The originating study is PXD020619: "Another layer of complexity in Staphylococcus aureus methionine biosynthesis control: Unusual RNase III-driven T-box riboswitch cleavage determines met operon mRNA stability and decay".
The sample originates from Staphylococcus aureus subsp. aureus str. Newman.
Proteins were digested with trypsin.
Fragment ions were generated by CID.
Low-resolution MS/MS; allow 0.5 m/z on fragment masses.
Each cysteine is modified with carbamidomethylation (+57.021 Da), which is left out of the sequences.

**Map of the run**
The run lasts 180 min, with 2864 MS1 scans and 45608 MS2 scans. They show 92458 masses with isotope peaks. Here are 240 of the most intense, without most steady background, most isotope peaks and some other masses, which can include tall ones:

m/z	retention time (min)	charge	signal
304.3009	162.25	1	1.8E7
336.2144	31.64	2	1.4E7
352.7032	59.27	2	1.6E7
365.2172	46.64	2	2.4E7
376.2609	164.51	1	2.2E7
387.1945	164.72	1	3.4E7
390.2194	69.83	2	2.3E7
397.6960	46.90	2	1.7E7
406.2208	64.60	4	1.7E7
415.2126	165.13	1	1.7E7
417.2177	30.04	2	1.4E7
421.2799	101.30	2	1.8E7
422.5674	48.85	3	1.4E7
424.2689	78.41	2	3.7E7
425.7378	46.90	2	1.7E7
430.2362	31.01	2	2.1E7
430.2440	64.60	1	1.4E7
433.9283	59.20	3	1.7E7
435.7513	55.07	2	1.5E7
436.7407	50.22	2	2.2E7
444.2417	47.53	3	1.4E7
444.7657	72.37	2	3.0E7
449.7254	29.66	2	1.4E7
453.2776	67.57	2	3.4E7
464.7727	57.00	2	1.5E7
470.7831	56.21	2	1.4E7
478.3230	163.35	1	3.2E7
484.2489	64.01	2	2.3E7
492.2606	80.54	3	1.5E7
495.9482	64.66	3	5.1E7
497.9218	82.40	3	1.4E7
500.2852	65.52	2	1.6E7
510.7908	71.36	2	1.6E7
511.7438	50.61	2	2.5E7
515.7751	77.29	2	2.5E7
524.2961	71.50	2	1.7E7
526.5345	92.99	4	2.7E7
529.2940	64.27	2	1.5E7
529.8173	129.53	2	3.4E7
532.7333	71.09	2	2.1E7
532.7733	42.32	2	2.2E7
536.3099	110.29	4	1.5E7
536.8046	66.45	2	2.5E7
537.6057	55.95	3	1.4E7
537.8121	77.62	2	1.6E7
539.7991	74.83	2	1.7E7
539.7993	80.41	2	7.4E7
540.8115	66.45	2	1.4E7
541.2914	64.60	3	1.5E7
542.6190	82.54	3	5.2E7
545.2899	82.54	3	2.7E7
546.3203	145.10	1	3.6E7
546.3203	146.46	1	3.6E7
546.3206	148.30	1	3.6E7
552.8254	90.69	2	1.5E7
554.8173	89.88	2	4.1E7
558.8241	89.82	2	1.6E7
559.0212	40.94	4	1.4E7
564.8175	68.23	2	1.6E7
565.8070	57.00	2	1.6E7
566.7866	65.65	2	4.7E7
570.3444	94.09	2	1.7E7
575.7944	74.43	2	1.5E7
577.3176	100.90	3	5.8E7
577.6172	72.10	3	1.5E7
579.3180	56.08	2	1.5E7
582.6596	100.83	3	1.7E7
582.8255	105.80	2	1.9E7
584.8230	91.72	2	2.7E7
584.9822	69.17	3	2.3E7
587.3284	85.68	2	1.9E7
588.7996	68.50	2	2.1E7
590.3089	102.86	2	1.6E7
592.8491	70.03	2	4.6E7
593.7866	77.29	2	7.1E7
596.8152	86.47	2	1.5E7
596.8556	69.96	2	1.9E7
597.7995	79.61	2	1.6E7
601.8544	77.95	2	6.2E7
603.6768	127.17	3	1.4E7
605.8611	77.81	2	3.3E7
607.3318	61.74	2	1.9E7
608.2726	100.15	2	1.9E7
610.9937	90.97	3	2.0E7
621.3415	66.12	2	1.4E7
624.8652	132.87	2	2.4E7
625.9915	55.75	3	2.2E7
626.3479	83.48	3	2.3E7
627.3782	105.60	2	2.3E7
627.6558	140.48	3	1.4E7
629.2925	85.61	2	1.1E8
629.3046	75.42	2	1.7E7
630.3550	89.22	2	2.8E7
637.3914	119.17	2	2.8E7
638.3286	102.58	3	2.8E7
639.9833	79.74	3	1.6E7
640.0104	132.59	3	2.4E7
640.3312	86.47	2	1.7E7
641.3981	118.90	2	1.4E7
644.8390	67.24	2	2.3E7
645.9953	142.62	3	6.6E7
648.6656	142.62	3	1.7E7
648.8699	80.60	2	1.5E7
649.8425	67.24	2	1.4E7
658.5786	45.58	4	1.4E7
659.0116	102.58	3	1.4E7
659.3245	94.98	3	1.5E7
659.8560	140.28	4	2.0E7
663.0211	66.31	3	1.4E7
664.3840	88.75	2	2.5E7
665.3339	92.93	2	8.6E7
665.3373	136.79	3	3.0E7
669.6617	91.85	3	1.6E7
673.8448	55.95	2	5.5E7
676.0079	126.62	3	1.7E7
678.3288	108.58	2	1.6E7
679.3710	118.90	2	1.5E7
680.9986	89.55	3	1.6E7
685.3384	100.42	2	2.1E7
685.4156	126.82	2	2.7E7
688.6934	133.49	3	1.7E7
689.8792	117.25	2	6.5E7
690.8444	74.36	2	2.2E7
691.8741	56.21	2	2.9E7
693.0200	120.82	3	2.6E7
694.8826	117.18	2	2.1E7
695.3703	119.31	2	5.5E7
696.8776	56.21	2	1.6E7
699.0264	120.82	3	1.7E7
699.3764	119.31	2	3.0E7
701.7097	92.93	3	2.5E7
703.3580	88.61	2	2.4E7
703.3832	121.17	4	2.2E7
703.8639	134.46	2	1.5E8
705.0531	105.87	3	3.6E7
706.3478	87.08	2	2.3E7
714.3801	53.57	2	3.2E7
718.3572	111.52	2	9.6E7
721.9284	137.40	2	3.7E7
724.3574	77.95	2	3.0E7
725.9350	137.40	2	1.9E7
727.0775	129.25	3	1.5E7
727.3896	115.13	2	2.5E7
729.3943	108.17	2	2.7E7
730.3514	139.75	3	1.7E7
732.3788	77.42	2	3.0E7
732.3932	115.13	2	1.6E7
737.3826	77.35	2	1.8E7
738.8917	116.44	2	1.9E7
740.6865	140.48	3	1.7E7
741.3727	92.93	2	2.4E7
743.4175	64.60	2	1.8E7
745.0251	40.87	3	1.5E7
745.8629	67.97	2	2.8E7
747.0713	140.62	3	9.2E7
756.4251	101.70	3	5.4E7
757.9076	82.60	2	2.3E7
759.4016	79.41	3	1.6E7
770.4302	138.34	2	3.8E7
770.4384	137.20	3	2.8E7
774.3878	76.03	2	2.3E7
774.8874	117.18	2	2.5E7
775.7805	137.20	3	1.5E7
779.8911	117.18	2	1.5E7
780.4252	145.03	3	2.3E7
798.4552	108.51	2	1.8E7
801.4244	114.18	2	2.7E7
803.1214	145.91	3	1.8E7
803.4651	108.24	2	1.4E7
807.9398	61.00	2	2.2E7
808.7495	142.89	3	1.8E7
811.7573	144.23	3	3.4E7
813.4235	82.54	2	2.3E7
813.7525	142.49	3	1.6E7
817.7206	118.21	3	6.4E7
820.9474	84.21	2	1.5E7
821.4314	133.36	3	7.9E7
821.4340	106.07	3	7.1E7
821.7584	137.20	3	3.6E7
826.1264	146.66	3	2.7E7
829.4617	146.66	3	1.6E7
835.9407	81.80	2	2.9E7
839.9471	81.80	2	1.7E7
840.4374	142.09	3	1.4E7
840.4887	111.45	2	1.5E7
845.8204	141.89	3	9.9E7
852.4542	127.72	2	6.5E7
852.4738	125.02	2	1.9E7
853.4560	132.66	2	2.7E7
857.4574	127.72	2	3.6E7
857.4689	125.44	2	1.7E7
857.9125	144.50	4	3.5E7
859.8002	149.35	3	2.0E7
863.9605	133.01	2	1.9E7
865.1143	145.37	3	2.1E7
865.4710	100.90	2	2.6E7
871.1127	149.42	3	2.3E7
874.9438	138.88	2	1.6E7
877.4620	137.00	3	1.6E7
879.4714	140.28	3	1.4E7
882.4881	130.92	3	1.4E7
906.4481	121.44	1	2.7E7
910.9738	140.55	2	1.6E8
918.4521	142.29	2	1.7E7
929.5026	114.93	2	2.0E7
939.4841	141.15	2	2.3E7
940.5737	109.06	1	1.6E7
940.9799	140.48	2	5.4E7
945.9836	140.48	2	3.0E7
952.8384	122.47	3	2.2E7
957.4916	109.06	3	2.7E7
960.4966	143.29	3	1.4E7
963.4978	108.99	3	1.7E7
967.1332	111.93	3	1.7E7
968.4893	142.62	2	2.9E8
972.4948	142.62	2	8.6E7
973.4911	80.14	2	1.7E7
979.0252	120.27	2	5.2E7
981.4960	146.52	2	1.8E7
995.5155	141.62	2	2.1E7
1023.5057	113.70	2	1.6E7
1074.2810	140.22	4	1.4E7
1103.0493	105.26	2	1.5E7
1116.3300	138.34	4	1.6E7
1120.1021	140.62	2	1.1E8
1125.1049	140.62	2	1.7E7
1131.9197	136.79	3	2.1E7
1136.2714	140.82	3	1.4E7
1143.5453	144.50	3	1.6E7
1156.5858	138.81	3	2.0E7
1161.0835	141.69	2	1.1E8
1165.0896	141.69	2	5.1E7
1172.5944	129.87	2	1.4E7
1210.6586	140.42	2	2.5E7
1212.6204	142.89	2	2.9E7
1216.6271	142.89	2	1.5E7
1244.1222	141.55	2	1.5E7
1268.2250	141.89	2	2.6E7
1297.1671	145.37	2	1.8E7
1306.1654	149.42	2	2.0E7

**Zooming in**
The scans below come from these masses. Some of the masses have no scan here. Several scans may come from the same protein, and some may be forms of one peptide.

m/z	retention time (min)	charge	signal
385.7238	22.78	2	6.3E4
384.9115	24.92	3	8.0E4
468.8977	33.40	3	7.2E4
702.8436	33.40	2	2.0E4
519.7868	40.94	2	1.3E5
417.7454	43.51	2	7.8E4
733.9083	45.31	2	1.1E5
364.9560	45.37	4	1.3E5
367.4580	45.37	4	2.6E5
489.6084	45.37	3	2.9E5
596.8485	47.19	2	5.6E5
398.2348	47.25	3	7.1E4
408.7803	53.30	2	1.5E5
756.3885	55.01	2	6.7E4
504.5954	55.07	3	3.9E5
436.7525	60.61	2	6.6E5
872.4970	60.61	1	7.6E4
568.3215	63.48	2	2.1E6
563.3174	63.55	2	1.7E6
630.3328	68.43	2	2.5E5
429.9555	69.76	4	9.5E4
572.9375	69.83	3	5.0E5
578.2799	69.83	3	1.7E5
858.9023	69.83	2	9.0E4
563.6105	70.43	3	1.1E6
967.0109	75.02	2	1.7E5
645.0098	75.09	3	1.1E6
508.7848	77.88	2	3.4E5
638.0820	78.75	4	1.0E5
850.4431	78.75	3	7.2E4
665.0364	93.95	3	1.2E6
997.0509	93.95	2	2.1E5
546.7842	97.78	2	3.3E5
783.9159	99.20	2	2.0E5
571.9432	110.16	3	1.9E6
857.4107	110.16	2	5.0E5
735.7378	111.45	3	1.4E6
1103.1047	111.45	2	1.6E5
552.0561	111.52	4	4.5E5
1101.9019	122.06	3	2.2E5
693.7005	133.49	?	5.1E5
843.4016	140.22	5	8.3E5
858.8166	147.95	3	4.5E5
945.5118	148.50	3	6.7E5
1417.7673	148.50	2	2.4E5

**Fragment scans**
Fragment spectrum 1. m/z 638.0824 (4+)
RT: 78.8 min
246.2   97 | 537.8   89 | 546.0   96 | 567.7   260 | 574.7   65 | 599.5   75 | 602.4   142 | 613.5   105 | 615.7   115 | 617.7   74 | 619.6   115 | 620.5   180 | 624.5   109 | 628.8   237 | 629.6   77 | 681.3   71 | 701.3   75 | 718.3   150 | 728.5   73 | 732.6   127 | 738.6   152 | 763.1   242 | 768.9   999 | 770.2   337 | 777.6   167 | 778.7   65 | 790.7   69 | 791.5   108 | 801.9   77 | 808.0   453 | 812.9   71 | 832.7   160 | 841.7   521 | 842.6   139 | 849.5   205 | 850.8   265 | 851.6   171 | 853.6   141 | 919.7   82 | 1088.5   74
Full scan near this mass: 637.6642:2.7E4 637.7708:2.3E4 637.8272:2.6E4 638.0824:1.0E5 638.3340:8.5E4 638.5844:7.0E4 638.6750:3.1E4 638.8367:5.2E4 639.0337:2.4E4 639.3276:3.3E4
Rank 1: KLIEEVHPSDVIDDDNKLQDVK
ID confidence: firm, 99%
Source protein: DUF1027 domain-containing protein (NWMN_0797, A0A0H3K7Q7)
Identified fragments:
246.2 → y2
537.8 → y9++
567.7 → y15+++
574.7 → b10++
602.4 → y5
613.5 → b5
624.5 → b11++
681.3 → b12++
701.3 → y12++
732.6 → y19+++
738.6 → b13++
768.9 → b20+++
770.2 → y20+++
808.0 → y21+++
849.5 → b7
850.8 → y15++
853.6 → b15++
919.7 → y16++

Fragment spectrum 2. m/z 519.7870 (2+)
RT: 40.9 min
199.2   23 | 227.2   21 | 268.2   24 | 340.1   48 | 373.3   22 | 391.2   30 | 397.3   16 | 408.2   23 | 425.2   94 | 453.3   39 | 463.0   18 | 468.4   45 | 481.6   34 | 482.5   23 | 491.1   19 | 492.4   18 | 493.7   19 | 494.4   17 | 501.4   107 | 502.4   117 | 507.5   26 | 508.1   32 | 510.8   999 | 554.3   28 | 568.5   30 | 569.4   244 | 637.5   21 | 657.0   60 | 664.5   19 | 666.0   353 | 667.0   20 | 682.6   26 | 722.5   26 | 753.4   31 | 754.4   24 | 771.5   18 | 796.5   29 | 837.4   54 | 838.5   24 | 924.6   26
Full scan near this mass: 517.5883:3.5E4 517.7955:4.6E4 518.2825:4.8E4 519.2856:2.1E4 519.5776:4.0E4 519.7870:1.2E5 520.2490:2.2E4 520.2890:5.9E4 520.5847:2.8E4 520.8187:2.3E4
Rank 1: QNNITAEIK[Label:13C(6)15N(2)]
ID confidence: firm, 99%
Source protein: D-alanine--D-alanine ligase (ddl, A6QIS7)
Identified fragments:
268.2 → y2
340.1 → b3-NH3
397.3 → y3
453.3 → b4-NH3
468.4 → y4
510.8 → precursor-H2O++
554.3 → b5-NH3
569.4 → y5
682.6 → y6
753.4 → b7-H2O
771.5 → b7
796.5 → y7

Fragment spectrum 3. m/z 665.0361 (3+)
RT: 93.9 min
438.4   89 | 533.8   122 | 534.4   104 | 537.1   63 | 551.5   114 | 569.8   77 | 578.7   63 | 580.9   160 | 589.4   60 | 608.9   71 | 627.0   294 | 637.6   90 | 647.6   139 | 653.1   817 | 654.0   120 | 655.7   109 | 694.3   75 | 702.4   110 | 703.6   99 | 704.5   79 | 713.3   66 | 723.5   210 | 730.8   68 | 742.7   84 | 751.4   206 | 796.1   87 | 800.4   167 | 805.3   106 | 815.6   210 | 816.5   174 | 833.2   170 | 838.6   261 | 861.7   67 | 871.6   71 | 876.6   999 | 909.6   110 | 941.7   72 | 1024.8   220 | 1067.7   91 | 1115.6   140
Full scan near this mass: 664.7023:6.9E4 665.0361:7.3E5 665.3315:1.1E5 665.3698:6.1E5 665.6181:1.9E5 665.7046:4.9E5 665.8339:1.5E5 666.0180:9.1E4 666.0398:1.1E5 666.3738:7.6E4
Rank 1: QLSYNNIK[Label:13C(6)15N(2)]DADATLALVK[Label:13C(6)15N(2)]
ID confidence: firm, 99%
Source protein: Bifunctional purine biosynthesis protein PurH (purH, A6QFT1)
Identified fragments:
438.4 → y4
551.5 → y5
578.7 → b10++
580.9 → y11++
589.4 → b5-NH3
627.0 → b11-H2O++
637.6 → y12++
702.4 → b6-H2O
723.5 → y7
742.7 → y14-H2O++
751.4 → y14++
815.6 → b7-H2O
833.2 → y15++
838.6 → y8
861.7 → b16-H2O++
876.6 → y16++
909.6 → y9
941.7 → a8
1024.8 → y10

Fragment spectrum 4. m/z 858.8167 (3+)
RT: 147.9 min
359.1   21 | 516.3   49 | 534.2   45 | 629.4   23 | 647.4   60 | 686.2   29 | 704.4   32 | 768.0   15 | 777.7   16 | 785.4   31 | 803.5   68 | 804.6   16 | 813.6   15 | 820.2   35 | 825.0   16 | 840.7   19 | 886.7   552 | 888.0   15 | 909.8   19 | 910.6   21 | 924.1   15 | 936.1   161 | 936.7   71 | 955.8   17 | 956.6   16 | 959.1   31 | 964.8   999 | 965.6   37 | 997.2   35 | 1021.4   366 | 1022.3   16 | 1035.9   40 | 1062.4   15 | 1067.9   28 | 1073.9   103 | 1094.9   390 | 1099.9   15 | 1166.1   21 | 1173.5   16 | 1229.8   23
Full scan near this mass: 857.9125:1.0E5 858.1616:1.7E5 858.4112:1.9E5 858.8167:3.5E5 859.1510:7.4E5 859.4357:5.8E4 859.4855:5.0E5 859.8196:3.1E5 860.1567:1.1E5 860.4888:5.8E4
Rank 1: SADIFLGVPFNIASYALLTHLIAK
ID confidence: good, 90%
Source protein: Thymidylate synthase (thyA, A6QGX8)
Identified fragments:
359.1 → a4
516.3 → b5-H2O
534.2 → b5
647.4 → b6
686.2 → b7-H2O
704.4 → b7
785.4 → b8-H2O
803.5 → b8
804.6 → b8 isotope
886.7 → y16++
936.1 → y17++
964.8 → y18++
1021.4 → y19++
1094.9 → y20++
1229.8 → y11

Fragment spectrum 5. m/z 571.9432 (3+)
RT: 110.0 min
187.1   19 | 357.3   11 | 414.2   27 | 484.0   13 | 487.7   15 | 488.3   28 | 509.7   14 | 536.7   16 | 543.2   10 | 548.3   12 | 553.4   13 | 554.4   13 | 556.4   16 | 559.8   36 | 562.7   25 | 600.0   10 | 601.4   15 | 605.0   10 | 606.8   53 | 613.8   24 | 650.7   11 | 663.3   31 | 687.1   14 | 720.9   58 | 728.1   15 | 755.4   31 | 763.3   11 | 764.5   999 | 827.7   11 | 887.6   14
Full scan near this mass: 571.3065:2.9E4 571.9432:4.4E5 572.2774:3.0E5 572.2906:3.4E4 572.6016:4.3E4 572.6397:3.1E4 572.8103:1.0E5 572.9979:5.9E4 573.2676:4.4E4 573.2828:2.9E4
Rank 1: SVSDLTHFPEIMDGR[Label:13C(6)15N(4)]
ID confidence: firm, 99%
Source protein: Bifunctional purine biosynthesis protein PurH (purH, A6QFT1)
Identified fragments:
414.2 → y7++
488.3 → y4
606.8 → y10++
613.8 → b11++
663.3 → y11++
720.9 → y12++
755.4 → y13-H2O++
764.5 → y13++

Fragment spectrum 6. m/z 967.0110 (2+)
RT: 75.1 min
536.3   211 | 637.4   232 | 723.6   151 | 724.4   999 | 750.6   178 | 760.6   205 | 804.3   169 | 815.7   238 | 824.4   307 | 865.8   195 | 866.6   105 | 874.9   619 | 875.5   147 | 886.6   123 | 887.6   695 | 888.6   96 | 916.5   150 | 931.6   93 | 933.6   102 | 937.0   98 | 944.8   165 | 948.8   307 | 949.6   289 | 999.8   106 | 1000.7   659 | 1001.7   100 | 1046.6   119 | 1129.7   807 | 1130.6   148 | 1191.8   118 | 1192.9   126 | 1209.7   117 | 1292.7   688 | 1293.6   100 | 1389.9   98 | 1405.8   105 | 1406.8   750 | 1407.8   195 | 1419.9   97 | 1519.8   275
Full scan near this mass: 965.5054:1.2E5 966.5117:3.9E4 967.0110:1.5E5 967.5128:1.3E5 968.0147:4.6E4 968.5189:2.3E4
Rank 1: ALTQLNYELYSTGGTK[Label:13C(6)15N(2)]R[Label:13C(6)15N(4)]
ID confidence: firm, 99%
Source protein: Bifunctional purine biosynthesis protein PurH (purH, A6QFT1)
Identified fragments:
536.3 → y5
637.4 → y6
724.4 → y7
760.6 → y13++
824.4 → y14++
874.9 → y15++ or b16++
887.6 → y8
888.6 → y8 isotope
916.5 → b8-NH3
931.6 → y16++
933.6 → b8
1000.7 → y9
1001.7 → y9 isotope
1046.6 → b9
1129.7 → y10
1130.6 → y10 isotope
1209.7 → b10
1292.7 → y11
1293.6 → y11 isotope
1406.8 → y12
1407.8 → y12 isotope
1519.8 → y13

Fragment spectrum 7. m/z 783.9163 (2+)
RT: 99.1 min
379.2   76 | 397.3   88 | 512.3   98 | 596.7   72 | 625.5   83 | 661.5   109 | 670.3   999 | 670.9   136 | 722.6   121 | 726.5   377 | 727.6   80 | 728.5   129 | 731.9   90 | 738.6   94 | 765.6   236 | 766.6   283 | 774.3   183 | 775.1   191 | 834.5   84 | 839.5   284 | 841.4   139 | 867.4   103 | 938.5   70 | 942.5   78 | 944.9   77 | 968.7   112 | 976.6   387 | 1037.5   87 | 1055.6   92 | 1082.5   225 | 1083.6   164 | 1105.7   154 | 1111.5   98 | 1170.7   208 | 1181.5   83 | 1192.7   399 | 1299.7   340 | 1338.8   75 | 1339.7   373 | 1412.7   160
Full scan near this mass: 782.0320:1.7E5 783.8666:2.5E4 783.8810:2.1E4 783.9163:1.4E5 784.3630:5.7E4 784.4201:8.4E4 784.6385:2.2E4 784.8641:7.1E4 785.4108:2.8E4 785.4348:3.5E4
Rank 1: NIFSEHLTIDEIK[Label:13C(6)15N(2)]
ID confidence: firm, 99%
Source protein: Global transcriptional regulator Spx (spx, P60378)
Identified fragments:
379.2 → y3-H2O
397.3 → y3
512.3 → y4
596.7 → y10++
625.5 → y5
661.5 → y11-H2O++
670.3 → y11++
726.5 → y6
727.6 → y6 isotope
728.5 → b6
775.1 → precursor-H2O++
839.5 → y7
841.4 → b7
942.5 → b8
976.6 → y8
1037.5 → b9-H2O
1055.6 → b9
1105.7 → y9
1170.7 → b10
1192.7 → y10
1299.7 → b11
1339.7 → y11
1412.7 → b12

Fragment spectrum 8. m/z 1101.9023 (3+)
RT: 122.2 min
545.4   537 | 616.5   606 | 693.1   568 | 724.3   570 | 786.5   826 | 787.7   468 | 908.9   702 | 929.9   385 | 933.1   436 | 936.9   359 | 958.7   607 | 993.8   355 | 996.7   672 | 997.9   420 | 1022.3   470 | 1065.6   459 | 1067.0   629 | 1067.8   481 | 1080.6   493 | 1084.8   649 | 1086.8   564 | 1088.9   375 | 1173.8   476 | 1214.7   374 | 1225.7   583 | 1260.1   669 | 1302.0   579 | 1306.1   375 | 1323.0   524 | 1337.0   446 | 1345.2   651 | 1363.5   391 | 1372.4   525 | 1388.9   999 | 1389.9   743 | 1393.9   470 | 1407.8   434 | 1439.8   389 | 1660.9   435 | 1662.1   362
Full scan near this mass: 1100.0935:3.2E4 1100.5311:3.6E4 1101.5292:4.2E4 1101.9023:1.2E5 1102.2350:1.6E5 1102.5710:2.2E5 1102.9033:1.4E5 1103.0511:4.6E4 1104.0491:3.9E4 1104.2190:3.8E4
Rank 1: LFTYK[Label:13C(6)15N(2)]NPTLSQTIQGNTYDNPIGLAAGFDK[Label:13C(6)15N(2)]
ID confidence: good, 90%
Source protein: Dihydroorotate dehydrogenase (quinone) (pyrD, A0A0H3KAP8)
Identified fragments:
545.4 → y5
616.5 → y6
786.5 → y8
787.7 → y8 isotope
958.7 → b17++
996.7 → y10
997.9 → y10 isotope
1086.8 → b9
1173.8 → b10
1225.7 → y12
1260.1 → b22++
1302.0 → b11
1388.9 → y13
1389.9 → y13 isotope
1660.9 → y16
1662.1 → y16 isotope

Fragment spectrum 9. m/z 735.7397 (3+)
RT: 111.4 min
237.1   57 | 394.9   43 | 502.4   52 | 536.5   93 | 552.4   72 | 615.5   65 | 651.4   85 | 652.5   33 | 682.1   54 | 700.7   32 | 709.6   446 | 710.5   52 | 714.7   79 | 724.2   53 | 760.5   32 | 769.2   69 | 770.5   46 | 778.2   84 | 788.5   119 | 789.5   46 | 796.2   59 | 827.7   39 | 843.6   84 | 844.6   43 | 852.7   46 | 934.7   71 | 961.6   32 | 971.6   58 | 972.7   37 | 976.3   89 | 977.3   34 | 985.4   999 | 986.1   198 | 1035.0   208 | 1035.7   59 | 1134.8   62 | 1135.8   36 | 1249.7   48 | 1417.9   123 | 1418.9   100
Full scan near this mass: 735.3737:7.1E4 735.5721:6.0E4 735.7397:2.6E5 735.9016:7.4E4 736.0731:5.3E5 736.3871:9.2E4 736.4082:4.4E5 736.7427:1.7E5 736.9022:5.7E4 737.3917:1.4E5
Rank 1: HVTTIVHPADYQEVLTLLR
ID confidence: firm, 99%
Source protein: Bifunctional purine biosynthesis protein PurH (purH, A6QFT1)
Identified fragments:
237.1 → b2
394.9 → b7++
502.4 → y4
536.5 → b10++
552.4 → b5
615.5 → y5
651.4 → b6
652.5 → b6 isotope
682.1 → b12++
709.6 → y12++
714.7 → y6
760.5 → a7
769.2 → y13-H2O++
770.5 → b7-H2O
778.2 → y13++
788.5 → b7
789.5 → b7 isotope
796.2 → b14++
827.7 → y14++
843.6 → y7
844.6 → y7 isotope
852.7 → b15++
934.7 → y16++
971.6 → y8
972.7 → y8 isotope
976.3 → y17-H2O++
985.4 → y17++
1035.0 → y18++
1134.8 → y9
1135.8 → y9 isotope
1249.7 → y10
1417.9 → y12
1418.9 → y12 isotope

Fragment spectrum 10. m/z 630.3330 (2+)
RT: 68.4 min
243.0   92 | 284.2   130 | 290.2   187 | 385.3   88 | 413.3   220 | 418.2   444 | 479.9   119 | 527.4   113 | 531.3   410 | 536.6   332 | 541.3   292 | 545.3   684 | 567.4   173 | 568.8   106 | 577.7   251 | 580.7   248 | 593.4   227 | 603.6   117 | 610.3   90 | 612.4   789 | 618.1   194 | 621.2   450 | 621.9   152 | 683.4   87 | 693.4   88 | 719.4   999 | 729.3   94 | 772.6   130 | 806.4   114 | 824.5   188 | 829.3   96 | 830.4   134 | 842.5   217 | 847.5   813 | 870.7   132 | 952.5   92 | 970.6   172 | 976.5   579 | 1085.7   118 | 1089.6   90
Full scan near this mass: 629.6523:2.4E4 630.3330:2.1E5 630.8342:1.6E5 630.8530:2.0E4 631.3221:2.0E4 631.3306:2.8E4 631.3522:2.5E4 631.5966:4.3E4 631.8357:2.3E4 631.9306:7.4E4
Rank 1: GLLEQSTLQDR
ID confidence: firm, 99%
Source protein: Uncharacterized protein (NWMN_1606, A0A0H3KH13)
Identified fragments:
284.2 → b3
290.2 → y2
385.3 → a4
413.3 → b4
418.2 → y3
479.9 → y8-H2O++
531.3 → y4
541.3 → b5
545.3 → y9++
610.3 → b6-H2O
621.2 → precursor-H2O++
719.4 → y6
729.3 → b7
824.5 → b8-H2O
842.5 → b8
847.5 → y7
952.5 → b9-H2O
970.6 → b9
976.5 → y8
1085.7 → b10
1089.6 → y9

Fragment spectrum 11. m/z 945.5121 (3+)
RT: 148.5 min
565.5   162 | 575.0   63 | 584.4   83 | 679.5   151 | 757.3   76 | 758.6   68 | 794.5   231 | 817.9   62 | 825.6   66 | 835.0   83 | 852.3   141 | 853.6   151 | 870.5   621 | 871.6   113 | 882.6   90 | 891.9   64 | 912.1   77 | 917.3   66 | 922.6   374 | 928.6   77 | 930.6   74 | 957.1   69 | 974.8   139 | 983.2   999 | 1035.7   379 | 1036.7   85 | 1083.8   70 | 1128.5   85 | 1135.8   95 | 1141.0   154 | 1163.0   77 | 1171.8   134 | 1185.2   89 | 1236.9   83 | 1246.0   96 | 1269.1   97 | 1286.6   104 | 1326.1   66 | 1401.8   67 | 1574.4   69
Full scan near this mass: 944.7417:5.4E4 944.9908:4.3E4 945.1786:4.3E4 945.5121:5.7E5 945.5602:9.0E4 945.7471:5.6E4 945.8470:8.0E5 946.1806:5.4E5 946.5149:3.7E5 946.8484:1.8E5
Rank 1: LNVDIDSLPLQDLYSIIQDNPGLLR[Label:13C(6)15N(4)]
ID confidence: good, 90%
Source protein: Global transcriptional regulator Spx (spx, P60378)
Identified fragments:
565.5 → y5
575.0 → y10++
679.5 → y6
794.5 → y7
835.0 → b15-H2O++
853.6 → b8-NH3
870.5 → b8
871.6 → b8 isotope
922.6 → y8
957.1 → b17++
983.2 → y17++
1035.7 → y9
1036.7 → y9 isotope
1135.8 → b20++
1141.0 → y20++
1246.0 → y22-H2O++
1269.1 → b23++

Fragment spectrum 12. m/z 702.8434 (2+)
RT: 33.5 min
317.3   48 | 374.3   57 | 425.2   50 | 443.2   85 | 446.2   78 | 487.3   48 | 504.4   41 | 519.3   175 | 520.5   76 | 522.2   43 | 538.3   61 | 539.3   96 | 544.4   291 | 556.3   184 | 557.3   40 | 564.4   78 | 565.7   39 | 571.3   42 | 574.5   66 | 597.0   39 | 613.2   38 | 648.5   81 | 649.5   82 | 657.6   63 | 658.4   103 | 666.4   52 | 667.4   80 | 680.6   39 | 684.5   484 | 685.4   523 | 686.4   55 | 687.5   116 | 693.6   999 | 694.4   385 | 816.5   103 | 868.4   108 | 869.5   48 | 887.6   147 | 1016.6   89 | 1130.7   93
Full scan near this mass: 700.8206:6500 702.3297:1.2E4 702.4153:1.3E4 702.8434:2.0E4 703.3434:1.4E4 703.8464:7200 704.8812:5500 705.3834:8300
Rank 1: CNNEAELKEGIK
ID confidence: firm, 99%
Source protein: D-alanine--D-alanine ligase (ddl, A6QIS7)
Identified fragments:
317.3 → y3
446.2 → y4
556.3 → y5-H2O
571.3 → b5-H2O
574.5 → y5
687.5 → y6
693.6 → precursor-H2O++
816.5 → y7
887.6 → y8
1016.6 → y9
1130.7 → y10

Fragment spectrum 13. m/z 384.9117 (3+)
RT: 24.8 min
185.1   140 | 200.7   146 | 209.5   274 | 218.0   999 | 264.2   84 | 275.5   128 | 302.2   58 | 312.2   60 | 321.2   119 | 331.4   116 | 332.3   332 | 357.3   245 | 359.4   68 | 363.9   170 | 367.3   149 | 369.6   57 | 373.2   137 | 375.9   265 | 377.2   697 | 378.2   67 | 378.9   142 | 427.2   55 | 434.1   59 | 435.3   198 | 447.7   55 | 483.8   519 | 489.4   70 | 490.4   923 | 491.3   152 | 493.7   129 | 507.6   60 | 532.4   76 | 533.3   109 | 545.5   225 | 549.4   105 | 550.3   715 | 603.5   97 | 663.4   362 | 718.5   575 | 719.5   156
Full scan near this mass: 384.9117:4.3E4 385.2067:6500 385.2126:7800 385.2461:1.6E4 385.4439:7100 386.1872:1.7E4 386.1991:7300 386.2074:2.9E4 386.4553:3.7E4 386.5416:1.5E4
Rank 1: R[Label:13C(6)15N(4)]PIILDNK[Label:13C(6)15N(2)]R[Label:13C(6)15N(4)]
ID confidence: firm, 99%
Source protein: Global transcriptional regulator Spx (spx, P60378)
Identified fragments:
185.1 → y1
264.2 → b2
275.5 → y4++
302.2 → b5++
321.2 → y2
332.3 → y5++
377.2 → b3
378.2 → b3 isotope
435.3 → y3
490.4 → b4
491.3 → b4 isotope
493.7 → y8++
532.4 → y4-H2O
533.3 → y4-NH3
550.3 → y4
603.5 → b5
663.4 → y5
718.5 → b6
719.5 → b6 isotope

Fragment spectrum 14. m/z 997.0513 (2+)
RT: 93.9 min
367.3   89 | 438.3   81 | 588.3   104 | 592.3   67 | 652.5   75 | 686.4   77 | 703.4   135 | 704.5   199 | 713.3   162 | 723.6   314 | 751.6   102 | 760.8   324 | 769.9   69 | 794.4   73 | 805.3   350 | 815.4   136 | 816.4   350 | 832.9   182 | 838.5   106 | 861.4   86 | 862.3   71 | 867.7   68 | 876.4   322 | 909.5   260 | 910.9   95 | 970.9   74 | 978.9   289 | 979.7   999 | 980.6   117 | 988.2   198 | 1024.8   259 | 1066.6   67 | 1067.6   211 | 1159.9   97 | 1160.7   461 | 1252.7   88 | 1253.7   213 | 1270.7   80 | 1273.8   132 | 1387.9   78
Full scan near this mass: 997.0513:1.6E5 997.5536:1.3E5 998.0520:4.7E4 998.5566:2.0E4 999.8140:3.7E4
The same neutral mass as scan 3, in a different charge state and at about the same time. Recurring here: scan 3's y4, y7, y8, y9, y10, y14++, y15++ and y16++.
Rank 1: QLSYNNIK[Label:13C(6)15N(2)]DADATLALVK[Label:13C(6)15N(2)]
ID confidence: firm, 99%
Source protein: Bifunctional purine biosynthesis protein PurH (purH, A6QFT1)
Identified fragments:
367.3 → y3
438.3 → y4
588.3 → b5-H2O
652.5 → y6
703.4 → b6-NH3
723.6 → y7
751.6 → y14++
815.4 → b7-H2O
816.4 → b7-NH3
832.9 → y15++
838.5 → y8
867.7 → y16-H2O++
876.4 → y16++
909.5 → y9
988.2 → precursor-H2O++
1024.8 → y10
1066.6 → b9-H2O
1067.6 → b9-NH3
1160.7 → y11
1252.7 → b11-H2O
1253.7 → b11-NH3
1270.7 → b11
1273.8 → y12
1387.9 → y13

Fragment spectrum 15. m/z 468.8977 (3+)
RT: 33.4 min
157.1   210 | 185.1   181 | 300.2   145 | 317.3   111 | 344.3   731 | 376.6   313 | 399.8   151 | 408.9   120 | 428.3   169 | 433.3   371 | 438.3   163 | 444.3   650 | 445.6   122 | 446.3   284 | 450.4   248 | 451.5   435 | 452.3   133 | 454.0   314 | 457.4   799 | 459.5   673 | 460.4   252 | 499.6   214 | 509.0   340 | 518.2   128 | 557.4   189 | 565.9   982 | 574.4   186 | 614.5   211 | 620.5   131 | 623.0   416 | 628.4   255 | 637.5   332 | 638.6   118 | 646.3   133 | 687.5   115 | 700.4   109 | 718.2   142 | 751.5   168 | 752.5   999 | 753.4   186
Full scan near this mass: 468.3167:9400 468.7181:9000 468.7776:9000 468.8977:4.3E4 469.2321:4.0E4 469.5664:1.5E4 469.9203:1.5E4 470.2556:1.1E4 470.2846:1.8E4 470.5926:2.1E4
The same neutral mass as scan 12, at another charge and at about the same time. Shared peaks include that scan's y3, y4, y5 and y6.
Rank 1: CNNEAELKEGIK
ID confidence: firm, 99%
Source protein: D-alanine--D-alanine ligase (ddl, A6QIS7)
Identified fragments:
300.2 → y3-NH3
317.3 → y3
344.3 → y6++
408.9 → y7++
428.3 → y4-H2O
444.3 → y8++
446.3 → y4
509.0 → y9++
518.2 → b4
565.9 → y10++
574.4 → y5
623.0 → y11++
687.5 → y6
718.2 → b6

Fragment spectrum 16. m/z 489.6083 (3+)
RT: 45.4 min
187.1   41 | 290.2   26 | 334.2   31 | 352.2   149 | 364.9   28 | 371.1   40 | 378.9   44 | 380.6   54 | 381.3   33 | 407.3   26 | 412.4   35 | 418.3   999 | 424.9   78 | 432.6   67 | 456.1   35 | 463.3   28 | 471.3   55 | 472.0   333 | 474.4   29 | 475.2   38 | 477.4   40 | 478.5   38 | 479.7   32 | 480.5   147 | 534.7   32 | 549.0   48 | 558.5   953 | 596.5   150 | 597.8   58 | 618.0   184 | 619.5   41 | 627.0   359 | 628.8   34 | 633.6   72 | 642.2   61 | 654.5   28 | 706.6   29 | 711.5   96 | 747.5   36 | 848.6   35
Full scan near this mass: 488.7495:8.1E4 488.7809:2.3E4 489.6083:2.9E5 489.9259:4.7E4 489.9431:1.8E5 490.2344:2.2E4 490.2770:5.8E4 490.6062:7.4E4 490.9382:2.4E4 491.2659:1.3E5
Rank 1: TLHPAVHGGILADR[Label:13C(6)15N(4)]
ID confidence: firm, 99%
Source protein: Bifunctional purine biosynthesis protein PurH (purH, A6QFT1)
Identified fragments:
352.2 → b3
371.1 → y3
378.9 → b7++
407.3 → b8++
418.3 → y12+++
424.9 → y8++
474.4 → y9++
549.0 → b11++
558.5 → y11++
618.0 → y12-H2O++
619.5 → b6
627.0 → y12++
642.2 → b13++
654.5 → y6
711.5 → y7
848.6 → y8

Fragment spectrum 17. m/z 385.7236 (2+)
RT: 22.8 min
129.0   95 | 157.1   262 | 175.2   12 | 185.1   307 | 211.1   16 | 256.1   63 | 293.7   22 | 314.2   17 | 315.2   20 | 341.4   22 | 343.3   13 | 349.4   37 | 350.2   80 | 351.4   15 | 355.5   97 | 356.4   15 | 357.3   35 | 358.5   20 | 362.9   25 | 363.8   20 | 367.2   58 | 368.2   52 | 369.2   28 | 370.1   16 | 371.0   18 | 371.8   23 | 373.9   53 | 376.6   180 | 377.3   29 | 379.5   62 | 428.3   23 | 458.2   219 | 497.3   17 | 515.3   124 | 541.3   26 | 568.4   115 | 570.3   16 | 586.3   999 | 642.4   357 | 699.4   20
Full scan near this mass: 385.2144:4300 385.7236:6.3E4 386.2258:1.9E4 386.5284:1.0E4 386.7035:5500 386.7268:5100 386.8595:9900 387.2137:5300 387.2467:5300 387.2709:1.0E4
Rank 1: GVVQTTR[Label:13C(6)15N(4)]
ID confidence: good, 95%
Source protein: Probable CtpA-like serine protease (SAV1420, Q99U67)
Identified fragments:
129.0 → a2
157.1 → b2
185.1 → y1
256.1 → b3
357.3 → y6++
367.2 → b4-NH3
376.6 → precursor-H2O++
515.3 → y4
568.4 → b6-H2O
586.3 → b6

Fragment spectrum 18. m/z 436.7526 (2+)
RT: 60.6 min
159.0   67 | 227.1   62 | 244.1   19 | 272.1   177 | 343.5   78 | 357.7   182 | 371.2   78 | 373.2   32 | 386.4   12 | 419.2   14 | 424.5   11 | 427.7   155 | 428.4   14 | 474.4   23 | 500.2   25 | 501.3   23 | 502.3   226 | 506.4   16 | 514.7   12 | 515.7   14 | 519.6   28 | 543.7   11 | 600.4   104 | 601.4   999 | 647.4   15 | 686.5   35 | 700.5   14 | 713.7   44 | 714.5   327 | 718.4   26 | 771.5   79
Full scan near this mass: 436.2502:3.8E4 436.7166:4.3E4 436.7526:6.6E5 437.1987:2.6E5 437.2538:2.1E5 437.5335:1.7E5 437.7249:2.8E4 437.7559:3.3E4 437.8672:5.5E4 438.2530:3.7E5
Rank 1: TGIVEFAK[Label:13C(6)15N(2)]
ID confidence: firm, 99%
Source protein: Bifunctional purine biosynthesis protein PurH (purH, A6QFT1)
Identified fragments:
159.0 → b2
272.1 → b3
357.7 → y6++
371.2 → b4
373.2 → y3
427.7 → precursor-H2O++
500.2 → b5
502.3 → y4
601.4 → y5
714.5 → y6
718.4 → b7
771.5 → y7

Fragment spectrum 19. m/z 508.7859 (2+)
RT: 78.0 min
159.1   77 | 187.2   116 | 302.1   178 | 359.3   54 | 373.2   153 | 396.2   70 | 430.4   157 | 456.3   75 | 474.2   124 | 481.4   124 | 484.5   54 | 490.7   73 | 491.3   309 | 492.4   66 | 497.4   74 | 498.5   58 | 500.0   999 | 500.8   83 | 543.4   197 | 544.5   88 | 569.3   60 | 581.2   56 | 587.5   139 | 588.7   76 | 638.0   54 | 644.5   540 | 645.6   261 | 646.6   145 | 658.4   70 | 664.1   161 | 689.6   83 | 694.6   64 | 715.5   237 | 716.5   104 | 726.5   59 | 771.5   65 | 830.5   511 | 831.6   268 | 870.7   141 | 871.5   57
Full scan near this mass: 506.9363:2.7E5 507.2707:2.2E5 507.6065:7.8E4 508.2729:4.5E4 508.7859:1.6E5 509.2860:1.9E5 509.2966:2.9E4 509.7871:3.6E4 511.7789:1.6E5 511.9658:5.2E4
Rank 1: DADATLALVK
ID confidence: firm, 99%
Source protein: Bifunctional purine biosynthesis protein PurH (purH, A6QFT1)
Identified fragments:
159.1 → a2
187.2 → b2
302.1 → b3
359.3 → y3
373.2 → b4
430.4 → y4
456.3 → b5-H2O
474.2 → b5
500.0 → precursor-H2O++
543.4 → y5
544.5 → y5 isotope
569.3 → b6-H2O
644.5 → y6
645.6 → y6 isotope
658.4 → b7
715.5 → y7
716.5 → y7 isotope
771.5 → b8
830.5 → y8
831.6 → y8 isotope

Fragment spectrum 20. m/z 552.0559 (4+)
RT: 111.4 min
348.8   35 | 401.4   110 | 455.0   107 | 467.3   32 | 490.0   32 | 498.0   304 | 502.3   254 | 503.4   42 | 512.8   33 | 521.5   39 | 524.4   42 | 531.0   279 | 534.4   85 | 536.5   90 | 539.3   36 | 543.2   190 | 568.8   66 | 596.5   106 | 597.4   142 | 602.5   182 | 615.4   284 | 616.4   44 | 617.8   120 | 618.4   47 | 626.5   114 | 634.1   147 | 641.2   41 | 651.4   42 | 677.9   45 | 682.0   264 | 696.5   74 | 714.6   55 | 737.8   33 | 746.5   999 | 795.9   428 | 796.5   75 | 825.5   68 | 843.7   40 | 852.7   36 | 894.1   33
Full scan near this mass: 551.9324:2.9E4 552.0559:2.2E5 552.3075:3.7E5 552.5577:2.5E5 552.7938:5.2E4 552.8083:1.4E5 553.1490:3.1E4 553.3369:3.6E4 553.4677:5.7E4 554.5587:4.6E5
Same neutral mass as scan 9, at another charge and at about the same time. Shared peaks include scan 9's b6, b10++, b12++, b14++, b15++, y4, y5 and y6.
Rank 1: HVTTIVHPADYQEVLTLLR
ID confidence: firm, 99%
Source protein: Bifunctional purine biosynthesis protein PurH (purH, A6QFT1)
Identified fragments:
401.4 → y3
455.0 → b12+++
498.0 → b13+++
502.3 → y4
503.4 → y4 isotope
531.0 → b14+++
534.4 → b5-H2O
536.5 → b10++
597.4 → y5-H2O
602.5 → b16+++
615.4 → y5
616.4 → y5 isotope
651.4 → b6
682.0 → b12++
696.5 → y6-H2O
714.6 → y6
746.5 → b13++
795.9 → b14++
825.5 → y7-H2O
852.7 → b15++

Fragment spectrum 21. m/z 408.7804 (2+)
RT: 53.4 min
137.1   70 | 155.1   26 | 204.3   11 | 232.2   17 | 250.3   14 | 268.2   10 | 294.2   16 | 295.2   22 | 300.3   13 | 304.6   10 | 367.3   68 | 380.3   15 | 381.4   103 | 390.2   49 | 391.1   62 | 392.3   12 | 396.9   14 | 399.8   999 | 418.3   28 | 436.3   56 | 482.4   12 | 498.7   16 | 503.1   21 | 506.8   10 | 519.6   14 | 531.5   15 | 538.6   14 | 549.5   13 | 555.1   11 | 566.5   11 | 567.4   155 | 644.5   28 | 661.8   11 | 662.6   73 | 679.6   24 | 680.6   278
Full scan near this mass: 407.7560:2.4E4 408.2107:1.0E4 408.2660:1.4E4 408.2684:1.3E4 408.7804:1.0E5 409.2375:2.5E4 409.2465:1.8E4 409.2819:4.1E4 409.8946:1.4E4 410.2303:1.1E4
Rank 1: K[Label:13C(6)15N(2)]LADILK[Label:13C(6)15N(2)]
ID confidence: firm, 99%
Source protein: Ribose-phosphate pyrophosphokinase (prs, P65236)
Identified fragments:
155.1 → y1
381.4 → y3
399.8 → precursor-H2O++
418.3 → b4-H2O
436.3 → b4
567.4 → y5
644.5 → b6-H2O
680.6 → y6

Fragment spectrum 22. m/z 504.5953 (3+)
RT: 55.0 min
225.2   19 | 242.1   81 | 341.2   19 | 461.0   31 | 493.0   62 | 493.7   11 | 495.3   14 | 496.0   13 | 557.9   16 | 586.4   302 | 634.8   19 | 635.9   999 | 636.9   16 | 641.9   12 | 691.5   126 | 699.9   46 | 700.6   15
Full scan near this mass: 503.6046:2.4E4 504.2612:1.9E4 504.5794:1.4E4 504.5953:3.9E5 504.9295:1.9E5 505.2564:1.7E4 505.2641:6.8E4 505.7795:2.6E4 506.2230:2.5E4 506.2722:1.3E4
Rank 1: LQVGYNEDEIR[Label:13C(6)15N(4)]R[Label:13C(6)15N(4)]
ID confidence: good, 90%
Source protein: Global transcriptional regulator Spx (spx, P60378)
Identified fragments:
242.1 → b2
586.4 → y9++
635.9 → y10++
699.9 → y11++

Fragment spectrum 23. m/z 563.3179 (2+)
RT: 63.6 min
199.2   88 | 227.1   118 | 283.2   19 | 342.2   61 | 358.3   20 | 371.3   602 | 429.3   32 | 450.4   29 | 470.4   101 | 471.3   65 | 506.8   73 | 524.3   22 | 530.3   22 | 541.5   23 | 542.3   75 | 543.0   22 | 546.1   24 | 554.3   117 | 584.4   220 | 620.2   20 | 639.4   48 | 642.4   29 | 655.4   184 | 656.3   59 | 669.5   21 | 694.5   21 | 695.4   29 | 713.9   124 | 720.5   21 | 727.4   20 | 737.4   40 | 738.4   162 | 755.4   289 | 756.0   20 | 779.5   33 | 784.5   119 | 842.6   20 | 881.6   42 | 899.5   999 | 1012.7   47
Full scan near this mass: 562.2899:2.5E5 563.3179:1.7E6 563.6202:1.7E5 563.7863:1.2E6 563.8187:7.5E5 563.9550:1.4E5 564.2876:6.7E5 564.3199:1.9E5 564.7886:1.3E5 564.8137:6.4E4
Rank 1: ILDEANVPVR
ID confidence: firm, 99%
Source protein: Bifunctional purine biosynthesis protein PurH (purH, A6QFT1)
Identified fragments:
199.2 → a2
227.1 → b2
342.2 → b3
371.3 → y3
450.4 → y8++
470.4 → y4
471.3 → b4
506.8 → y9++
524.3 → b5-H2O
542.3 → b5
554.3 → precursor-H2O++
584.4 → y5
639.4 → b6-NH3
655.4 → y6
727.4 → a7
737.4 → b7-H2O
738.4 → b7-NH3
755.4 → b7
784.5 → y7
899.5 → y8
1012.7 → y9

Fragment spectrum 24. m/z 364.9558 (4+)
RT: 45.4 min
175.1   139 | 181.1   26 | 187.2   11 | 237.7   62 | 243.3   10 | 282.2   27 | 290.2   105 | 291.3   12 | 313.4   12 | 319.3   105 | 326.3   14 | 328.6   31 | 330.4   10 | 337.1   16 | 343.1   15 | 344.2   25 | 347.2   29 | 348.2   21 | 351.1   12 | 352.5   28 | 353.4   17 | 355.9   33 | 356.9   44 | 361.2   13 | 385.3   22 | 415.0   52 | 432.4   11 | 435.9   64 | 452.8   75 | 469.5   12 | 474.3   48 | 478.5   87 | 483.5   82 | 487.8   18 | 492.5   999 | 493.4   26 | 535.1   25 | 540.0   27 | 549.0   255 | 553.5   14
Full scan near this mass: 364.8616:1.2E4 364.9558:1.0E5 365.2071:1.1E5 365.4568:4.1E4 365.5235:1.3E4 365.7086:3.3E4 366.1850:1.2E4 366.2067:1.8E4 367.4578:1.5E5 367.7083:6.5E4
Rank 1: TLHPAVHGGILADR
ID confidence: firm, 99%
Source protein: Bifunctional purine biosynthesis protein PurH (purH, A6QFT1)
Identified fragments:
175.1 → y1
290.2 → y2
344.2 → y3-NH3
435.9 → b9++
474.3 → y4
483.5 → b10-H2O++
492.5 → b10++
549.0 → b11++

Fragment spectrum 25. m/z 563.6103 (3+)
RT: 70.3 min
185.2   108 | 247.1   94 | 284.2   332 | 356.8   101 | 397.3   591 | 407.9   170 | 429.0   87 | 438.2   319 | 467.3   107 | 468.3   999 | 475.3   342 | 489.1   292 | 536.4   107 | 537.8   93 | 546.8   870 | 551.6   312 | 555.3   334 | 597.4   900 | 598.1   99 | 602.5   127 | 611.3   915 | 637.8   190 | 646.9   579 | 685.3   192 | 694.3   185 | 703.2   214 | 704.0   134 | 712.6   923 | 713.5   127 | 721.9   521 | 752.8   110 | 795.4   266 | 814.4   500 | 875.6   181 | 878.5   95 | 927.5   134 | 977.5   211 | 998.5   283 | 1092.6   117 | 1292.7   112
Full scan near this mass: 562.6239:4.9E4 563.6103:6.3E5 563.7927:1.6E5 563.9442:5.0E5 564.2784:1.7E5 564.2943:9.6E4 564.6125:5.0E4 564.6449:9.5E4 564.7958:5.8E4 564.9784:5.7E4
Rank 1: VFEHTAEYDEAIVR[Label:13C(6)15N(4)]
ID confidence: firm, 99%
Source protein: Bifunctional purine biosynthesis protein PurH (purH, A6QFT1)
Identified fragments:
185.2 → y1
247.1 → b2
284.2 → y2
356.8 → y6++
397.3 → y3
407.9 → b7++
438.2 → y7++
468.3 → y4
489.1 → b8++
537.8 → b9-H2O++
546.8 → b9++
597.4 → y5
602.5 → b10-H2O++
611.3 → b10++
637.8 → b11-H2O++
646.9 → b11++
685.3 → b6
694.3 → b12-H2O++ or y6-H2O
703.2 → b12++
712.6 → y6
713.5 → y6 isotope
721.9 → y12++
752.8 → b13++
795.4 → y13++
814.4 → b7
875.6 → y7
977.5 → b8
1092.6 → b9

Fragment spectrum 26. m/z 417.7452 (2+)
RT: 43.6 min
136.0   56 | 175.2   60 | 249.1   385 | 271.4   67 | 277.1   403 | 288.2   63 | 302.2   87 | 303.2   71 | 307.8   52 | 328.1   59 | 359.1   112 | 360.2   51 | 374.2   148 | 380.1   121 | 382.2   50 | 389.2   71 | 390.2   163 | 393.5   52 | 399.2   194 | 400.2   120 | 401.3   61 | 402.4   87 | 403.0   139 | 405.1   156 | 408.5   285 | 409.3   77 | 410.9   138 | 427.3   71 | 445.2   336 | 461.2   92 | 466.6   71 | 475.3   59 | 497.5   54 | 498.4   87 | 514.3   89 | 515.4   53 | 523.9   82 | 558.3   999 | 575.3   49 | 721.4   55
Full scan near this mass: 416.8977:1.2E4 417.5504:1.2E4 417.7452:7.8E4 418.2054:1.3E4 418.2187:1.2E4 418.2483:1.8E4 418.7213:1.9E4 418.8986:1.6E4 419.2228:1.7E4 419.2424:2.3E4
Rank 1: LYLAAQR
ID confidence: firm, 99%
Source protein: Oxidoreductase (NWMN_1678, A0A0H3KH77)
Identified fragments:
136.0 → imm. Y
175.2 → y1
249.1 → a2
277.1 → b2
374.2 → y3
390.2 → b3
427.3 → y4-H2O
445.2 → y4
461.2 → b4
514.3 → b5-H2O
558.3 → y5
721.4 → y6

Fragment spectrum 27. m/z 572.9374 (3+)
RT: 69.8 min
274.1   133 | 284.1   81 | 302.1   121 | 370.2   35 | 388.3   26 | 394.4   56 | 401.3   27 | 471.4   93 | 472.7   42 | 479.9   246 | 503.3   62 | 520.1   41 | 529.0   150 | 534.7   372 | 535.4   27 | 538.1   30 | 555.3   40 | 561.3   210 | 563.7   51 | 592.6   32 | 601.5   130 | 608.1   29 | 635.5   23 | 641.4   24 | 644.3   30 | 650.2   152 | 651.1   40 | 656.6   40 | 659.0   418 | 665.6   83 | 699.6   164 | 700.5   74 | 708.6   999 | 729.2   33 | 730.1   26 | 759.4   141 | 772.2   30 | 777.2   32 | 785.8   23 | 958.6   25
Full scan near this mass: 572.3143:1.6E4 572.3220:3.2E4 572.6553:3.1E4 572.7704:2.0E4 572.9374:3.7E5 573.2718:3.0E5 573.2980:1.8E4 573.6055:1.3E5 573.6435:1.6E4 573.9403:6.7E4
Rank 1: DWVDKDGNHFDQLK
ID confidence: firm, 99%
Source protein: Thymidylate synthase (thyA, A6QGX8)
Identified fragments:
274.1 → a2
284.1 → b2-H2O
302.1 → b2
370.2 → y3-H2O
388.3 → y3
394.4 → y6++
401.3 → b3
479.9 → y8++
503.3 → y4
534.7 → b9++ or y13+++
601.5 → y10++
644.3 → b5
650.2 → y5
651.1 → y5 isotope
659.0 → y11++
665.6 → b11++
699.6 → y12-H2O++ or y12-NH3++
708.6 → y12++
729.2 → b12++
759.4 → b6
785.8 → b13++
958.6 → y8

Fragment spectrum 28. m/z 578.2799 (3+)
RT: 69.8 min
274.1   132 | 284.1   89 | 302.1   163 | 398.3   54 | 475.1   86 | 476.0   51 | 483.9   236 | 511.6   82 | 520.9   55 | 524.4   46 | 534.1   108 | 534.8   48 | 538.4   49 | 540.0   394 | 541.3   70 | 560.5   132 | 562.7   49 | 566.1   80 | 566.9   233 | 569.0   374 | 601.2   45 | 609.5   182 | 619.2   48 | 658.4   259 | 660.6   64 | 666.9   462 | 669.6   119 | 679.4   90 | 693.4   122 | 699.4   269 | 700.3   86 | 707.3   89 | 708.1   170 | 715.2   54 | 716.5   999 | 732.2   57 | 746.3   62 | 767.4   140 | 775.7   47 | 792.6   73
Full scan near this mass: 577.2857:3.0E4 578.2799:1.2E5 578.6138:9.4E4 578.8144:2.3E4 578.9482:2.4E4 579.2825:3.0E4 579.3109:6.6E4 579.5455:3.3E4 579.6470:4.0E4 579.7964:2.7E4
Compared with scan 27, the neutral mass is about 16.03 Da heavier. Shared peaks include scan 27's b2. Shifted by that mass, divided by the ion's charge: scan 27's y10++ to 609.5, y11++ to 666.9, y12++ to 716.5.
Rank 1: DWVDK[Label:13C(6)15N(2)]DGNHFDQLK[Label:13C(6)15N(2)]
ID confidence: firm, 99%
Source protein: Thymidylate synthase (thyA, A6QGX8)
Identified fragments:
274.1 → a2
284.1 → b2-H2O
302.1 → b2
398.3 → y6++
483.9 → y8++
511.6 → y4
538.4 → b9++
540.0 → y13+++
541.3 → y9++
609.5 → y10++
658.4 → y5
666.9 → y11++
669.6 → b11++
716.5 → y12++
767.4 → b6

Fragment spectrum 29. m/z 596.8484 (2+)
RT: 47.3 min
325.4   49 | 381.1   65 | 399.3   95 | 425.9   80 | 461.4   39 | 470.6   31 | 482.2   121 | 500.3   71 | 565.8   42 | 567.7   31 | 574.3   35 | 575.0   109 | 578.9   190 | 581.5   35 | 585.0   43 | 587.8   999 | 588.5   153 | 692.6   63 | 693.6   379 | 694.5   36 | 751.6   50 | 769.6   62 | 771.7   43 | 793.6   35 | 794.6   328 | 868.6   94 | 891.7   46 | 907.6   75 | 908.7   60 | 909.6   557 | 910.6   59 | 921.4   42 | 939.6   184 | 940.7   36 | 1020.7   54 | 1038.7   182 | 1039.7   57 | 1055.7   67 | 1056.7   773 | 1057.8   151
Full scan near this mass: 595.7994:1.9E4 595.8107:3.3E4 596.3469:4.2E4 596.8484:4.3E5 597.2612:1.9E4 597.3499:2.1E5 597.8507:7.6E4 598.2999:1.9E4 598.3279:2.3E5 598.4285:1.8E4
Rank 1: K[Label:13C(6)15N(2)]FDTPATVAVK[Label:13C(6)15N(2)]
ID confidence: firm, 99%
Source protein: Bifunctional purine biosynthesis protein PurH (purH, A6QFT1)
Identified fragments:
325.4 → y3
399.3 → b3
425.9 → b8-H2O++
500.3 → b4
587.8 → precursor-H2O++
693.6 → y7
694.5 → y7 isotope
751.6 → b7-H2O
769.6 → b7
794.6 → y8
868.6 → b8
891.7 → y9-H2O
909.6 → y9
910.6 → y9 isotope
939.6 → b9
940.7 → b9 isotope
1020.7 → b10-H2O
1038.7 → b10
1056.7 → y10
1057.8 → y10 isotope

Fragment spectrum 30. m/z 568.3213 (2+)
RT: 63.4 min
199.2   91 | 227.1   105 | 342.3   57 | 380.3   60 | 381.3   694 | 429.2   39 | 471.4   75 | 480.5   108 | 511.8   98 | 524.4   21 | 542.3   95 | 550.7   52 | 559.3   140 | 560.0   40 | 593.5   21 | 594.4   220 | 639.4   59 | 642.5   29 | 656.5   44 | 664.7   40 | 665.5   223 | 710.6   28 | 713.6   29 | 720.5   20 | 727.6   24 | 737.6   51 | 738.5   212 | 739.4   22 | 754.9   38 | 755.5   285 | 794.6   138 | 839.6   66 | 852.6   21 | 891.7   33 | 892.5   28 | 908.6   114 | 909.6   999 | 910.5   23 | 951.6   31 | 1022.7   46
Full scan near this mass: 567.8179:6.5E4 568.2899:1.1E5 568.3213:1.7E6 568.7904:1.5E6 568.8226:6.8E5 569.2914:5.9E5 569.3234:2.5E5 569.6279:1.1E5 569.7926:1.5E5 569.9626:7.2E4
Relative to scan 23, this peptide measures about 10.01 Da heavier. Shared peaks include that scan's b2, b3, b4, b5 and b7. Moved by the same mass: scan 23's y3 to 381.3, y4 to 480.5, y5 to 594.4, y6 to 665.5, y7 to 794.6.
Rank 1: ILDEANVPVR[Label:13C(6)15N(4)]
ID confidence: firm, 99%
Source protein: Bifunctional purine biosynthesis protein PurH (purH, A6QFT1)
Identified fragments:
199.2 → a2
227.1 → b2
342.3 → b3
381.3 → y3
471.4 → b4
480.5 → y4
511.8 → y9++
524.4 → b5-H2O
542.3 → b5
559.3 → precursor-H2O++
594.4 → y5
639.4 → b6-NH3
656.5 → b6
665.5 → y6
727.6 → a7
737.6 → b7-H2O
738.5 → b7-NH3
739.4 → b7-NH3 isotope
755.5 → b7
794.6 → y7
852.6 → b8
909.6 → y8
910.5 → y8 isotope
951.6 → b9
1022.7 → y9

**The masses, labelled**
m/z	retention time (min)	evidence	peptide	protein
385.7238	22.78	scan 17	GVVQTTR[Label:13C(6)15N(4)]	SAV1420
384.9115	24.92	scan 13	R[Label:13C(6)15N(4)]PIILDNK[Label:13C(6)15N(2)]R[Label:13C(6)15N(4)]	spx
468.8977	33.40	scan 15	CNNEAELKEGIK	ddl
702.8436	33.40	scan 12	CNNEAELKEGIK	ddl
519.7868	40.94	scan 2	QNNITAEIK[Label:13C(6)15N(2)]	ddl
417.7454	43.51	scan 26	LYLAAQR	Oxidoreductase (A0A0H3KH77)
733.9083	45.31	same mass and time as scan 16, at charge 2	TLHPAVHGGILADR[Label:13C(6)15N(4)]	purH
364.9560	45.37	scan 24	TLHPAVHGGILADR	purH
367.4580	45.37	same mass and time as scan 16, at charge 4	TLHPAVHGGILADR[Label:13C(6)15N(4)]	purH
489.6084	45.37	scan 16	TLHPAVHGGILADR[Label:13C(6)15N(4)]	purH
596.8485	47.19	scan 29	K[Label:13C(6)15N(2)]FDTPATVAVK[Label:13C(6)15N(2)]	purH
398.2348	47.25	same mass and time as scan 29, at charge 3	K[Label:13C(6)15N(2)]FDTPATVAVK[Label:13C(6)15N(2)]	purH
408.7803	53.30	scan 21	K[Label:13C(6)15N(2)]LADILK[Label:13C(6)15N(2)]	prs
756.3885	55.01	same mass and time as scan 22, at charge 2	LQVGYNEDEIR[Label:13C(6)15N(4)]R[Label:13C(6)15N(4)]	spx
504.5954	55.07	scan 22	LQVGYNEDEIR[Label:13C(6)15N(4)]R[Label:13C(6)15N(4)]	spx
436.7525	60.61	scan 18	TGIVEFAK[Label:13C(6)15N(2)]	purH
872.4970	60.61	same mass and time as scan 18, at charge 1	TGIVEFAK[Label:13C(6)15N(2)]	purH
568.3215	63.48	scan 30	ILDEANVPVR[Label:13C(6)15N(4)]	purH
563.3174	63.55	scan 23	ILDEANVPVR	purH
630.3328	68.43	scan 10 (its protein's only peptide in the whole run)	GLLEQSTLQDR	Uncharacterized protein (A0A0H3KH13) (rests on one peptide)
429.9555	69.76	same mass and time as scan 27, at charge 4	DWVDKDGNHFDQLK	thyA
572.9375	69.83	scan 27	DWVDKDGNHFDQLK	thyA
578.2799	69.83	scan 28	DWVDK[Label:13C(6)15N(2)]DGNHFDQLK[Label:13C(6)15N(2)]	thyA
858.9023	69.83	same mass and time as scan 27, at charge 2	DWVDKDGNHFDQLK	thyA
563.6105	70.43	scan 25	VFEHTAEYDEAIVR[Label:13C(6)15N(4)]	purH
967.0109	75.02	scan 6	ALTQLNYELYSTGGTK[Label:13C(6)15N(2)]R[Label:13C(6)15N(4)]	purH
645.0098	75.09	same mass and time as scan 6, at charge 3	ALTQLNYELYSTGGTK[Label:13C(6)15N(2)]R[Label:13C(6)15N(4)]	purH
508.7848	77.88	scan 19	DADATLALVK	purH
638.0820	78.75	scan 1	KLIEEVHPSDVIDDDNKLQDVK	DUF1027 domain-containing protein (A0A0H3K7Q7)
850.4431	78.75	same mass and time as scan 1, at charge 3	KLIEEVHPSDVIDDDNKLQDVK	DUF1027 domain-containing protein (A0A0H3K7Q7)
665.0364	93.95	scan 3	QLSYNNIK[Label:13C(6)15N(2)]DADATLALVK[Label:13C(6)15N(2)]	purH
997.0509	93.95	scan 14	QLSYNNIK[Label:13C(6)15N(2)]DADATLALVK[Label:13C(6)15N(2)]	purH
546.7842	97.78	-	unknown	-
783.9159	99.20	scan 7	NIFSEHLTIDEIK[Label:13C(6)15N(2)]	spx
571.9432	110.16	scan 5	SVSDLTHFPEIMDGR[Label:13C(6)15N(4)]	purH
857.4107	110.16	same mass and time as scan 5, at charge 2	SVSDLTHFPEIMDGR[Label:13C(6)15N(4)]	purH
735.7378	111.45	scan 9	HVTTIVHPADYQEVLTLLR	purH
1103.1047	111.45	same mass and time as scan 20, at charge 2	HVTTIVHPADYQEVLTLLR	purH
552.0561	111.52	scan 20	HVTTIVHPADYQEVLTLLR	purH
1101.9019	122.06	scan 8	LFTYK[Label:13C(6)15N(2)]NPTLSQTIQGNTYDNPIGLAAGFDK[Label:13C(6)15N(2)]	pyrD
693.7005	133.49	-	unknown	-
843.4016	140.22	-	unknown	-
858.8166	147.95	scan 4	SADIFLGVPFNIASYALLTHLIAK	thyA
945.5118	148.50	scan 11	LNVDIDSLPLQDLYSIIQDNPGLLR[Label:13C(6)15N(4)]	spx
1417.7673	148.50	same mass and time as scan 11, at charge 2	LNVDIDSLPLQDLYSIIQDNPGLLR[Label:13C(6)15N(4)]	spx

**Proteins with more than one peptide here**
- Scans 2, 12 and 15: 2 peptides of D-alanine--D-alanine ligase (ddl, A6QIS7). These scans cover residues 52-60 and 190-201 of its 356 residues.
- Scans 3, 5, 6, 9, 14, 16, 18, 19, 20, 23, 24, 25, 29 and 30: 10 peptides of Bifunctional purine biosynthesis protein PurH (purH, A6QFT1). These scans cover residues 12-61, 64-77, 139-157, 173-186 and 227-255 of its 492 residues.
- Scans 4, 27 and 28: 2 peptides of Thymidylate synthase (thyA, A6QGX8). These scans cover residues 155-168 and 222-245 of its 318 residues.
- Scans 7, 11, 13 and 22: 4 peptides of Global transcriptional regulator Spx (spx, P60378). These scans cover residues 31-43 and 67-112 of its 131 residues.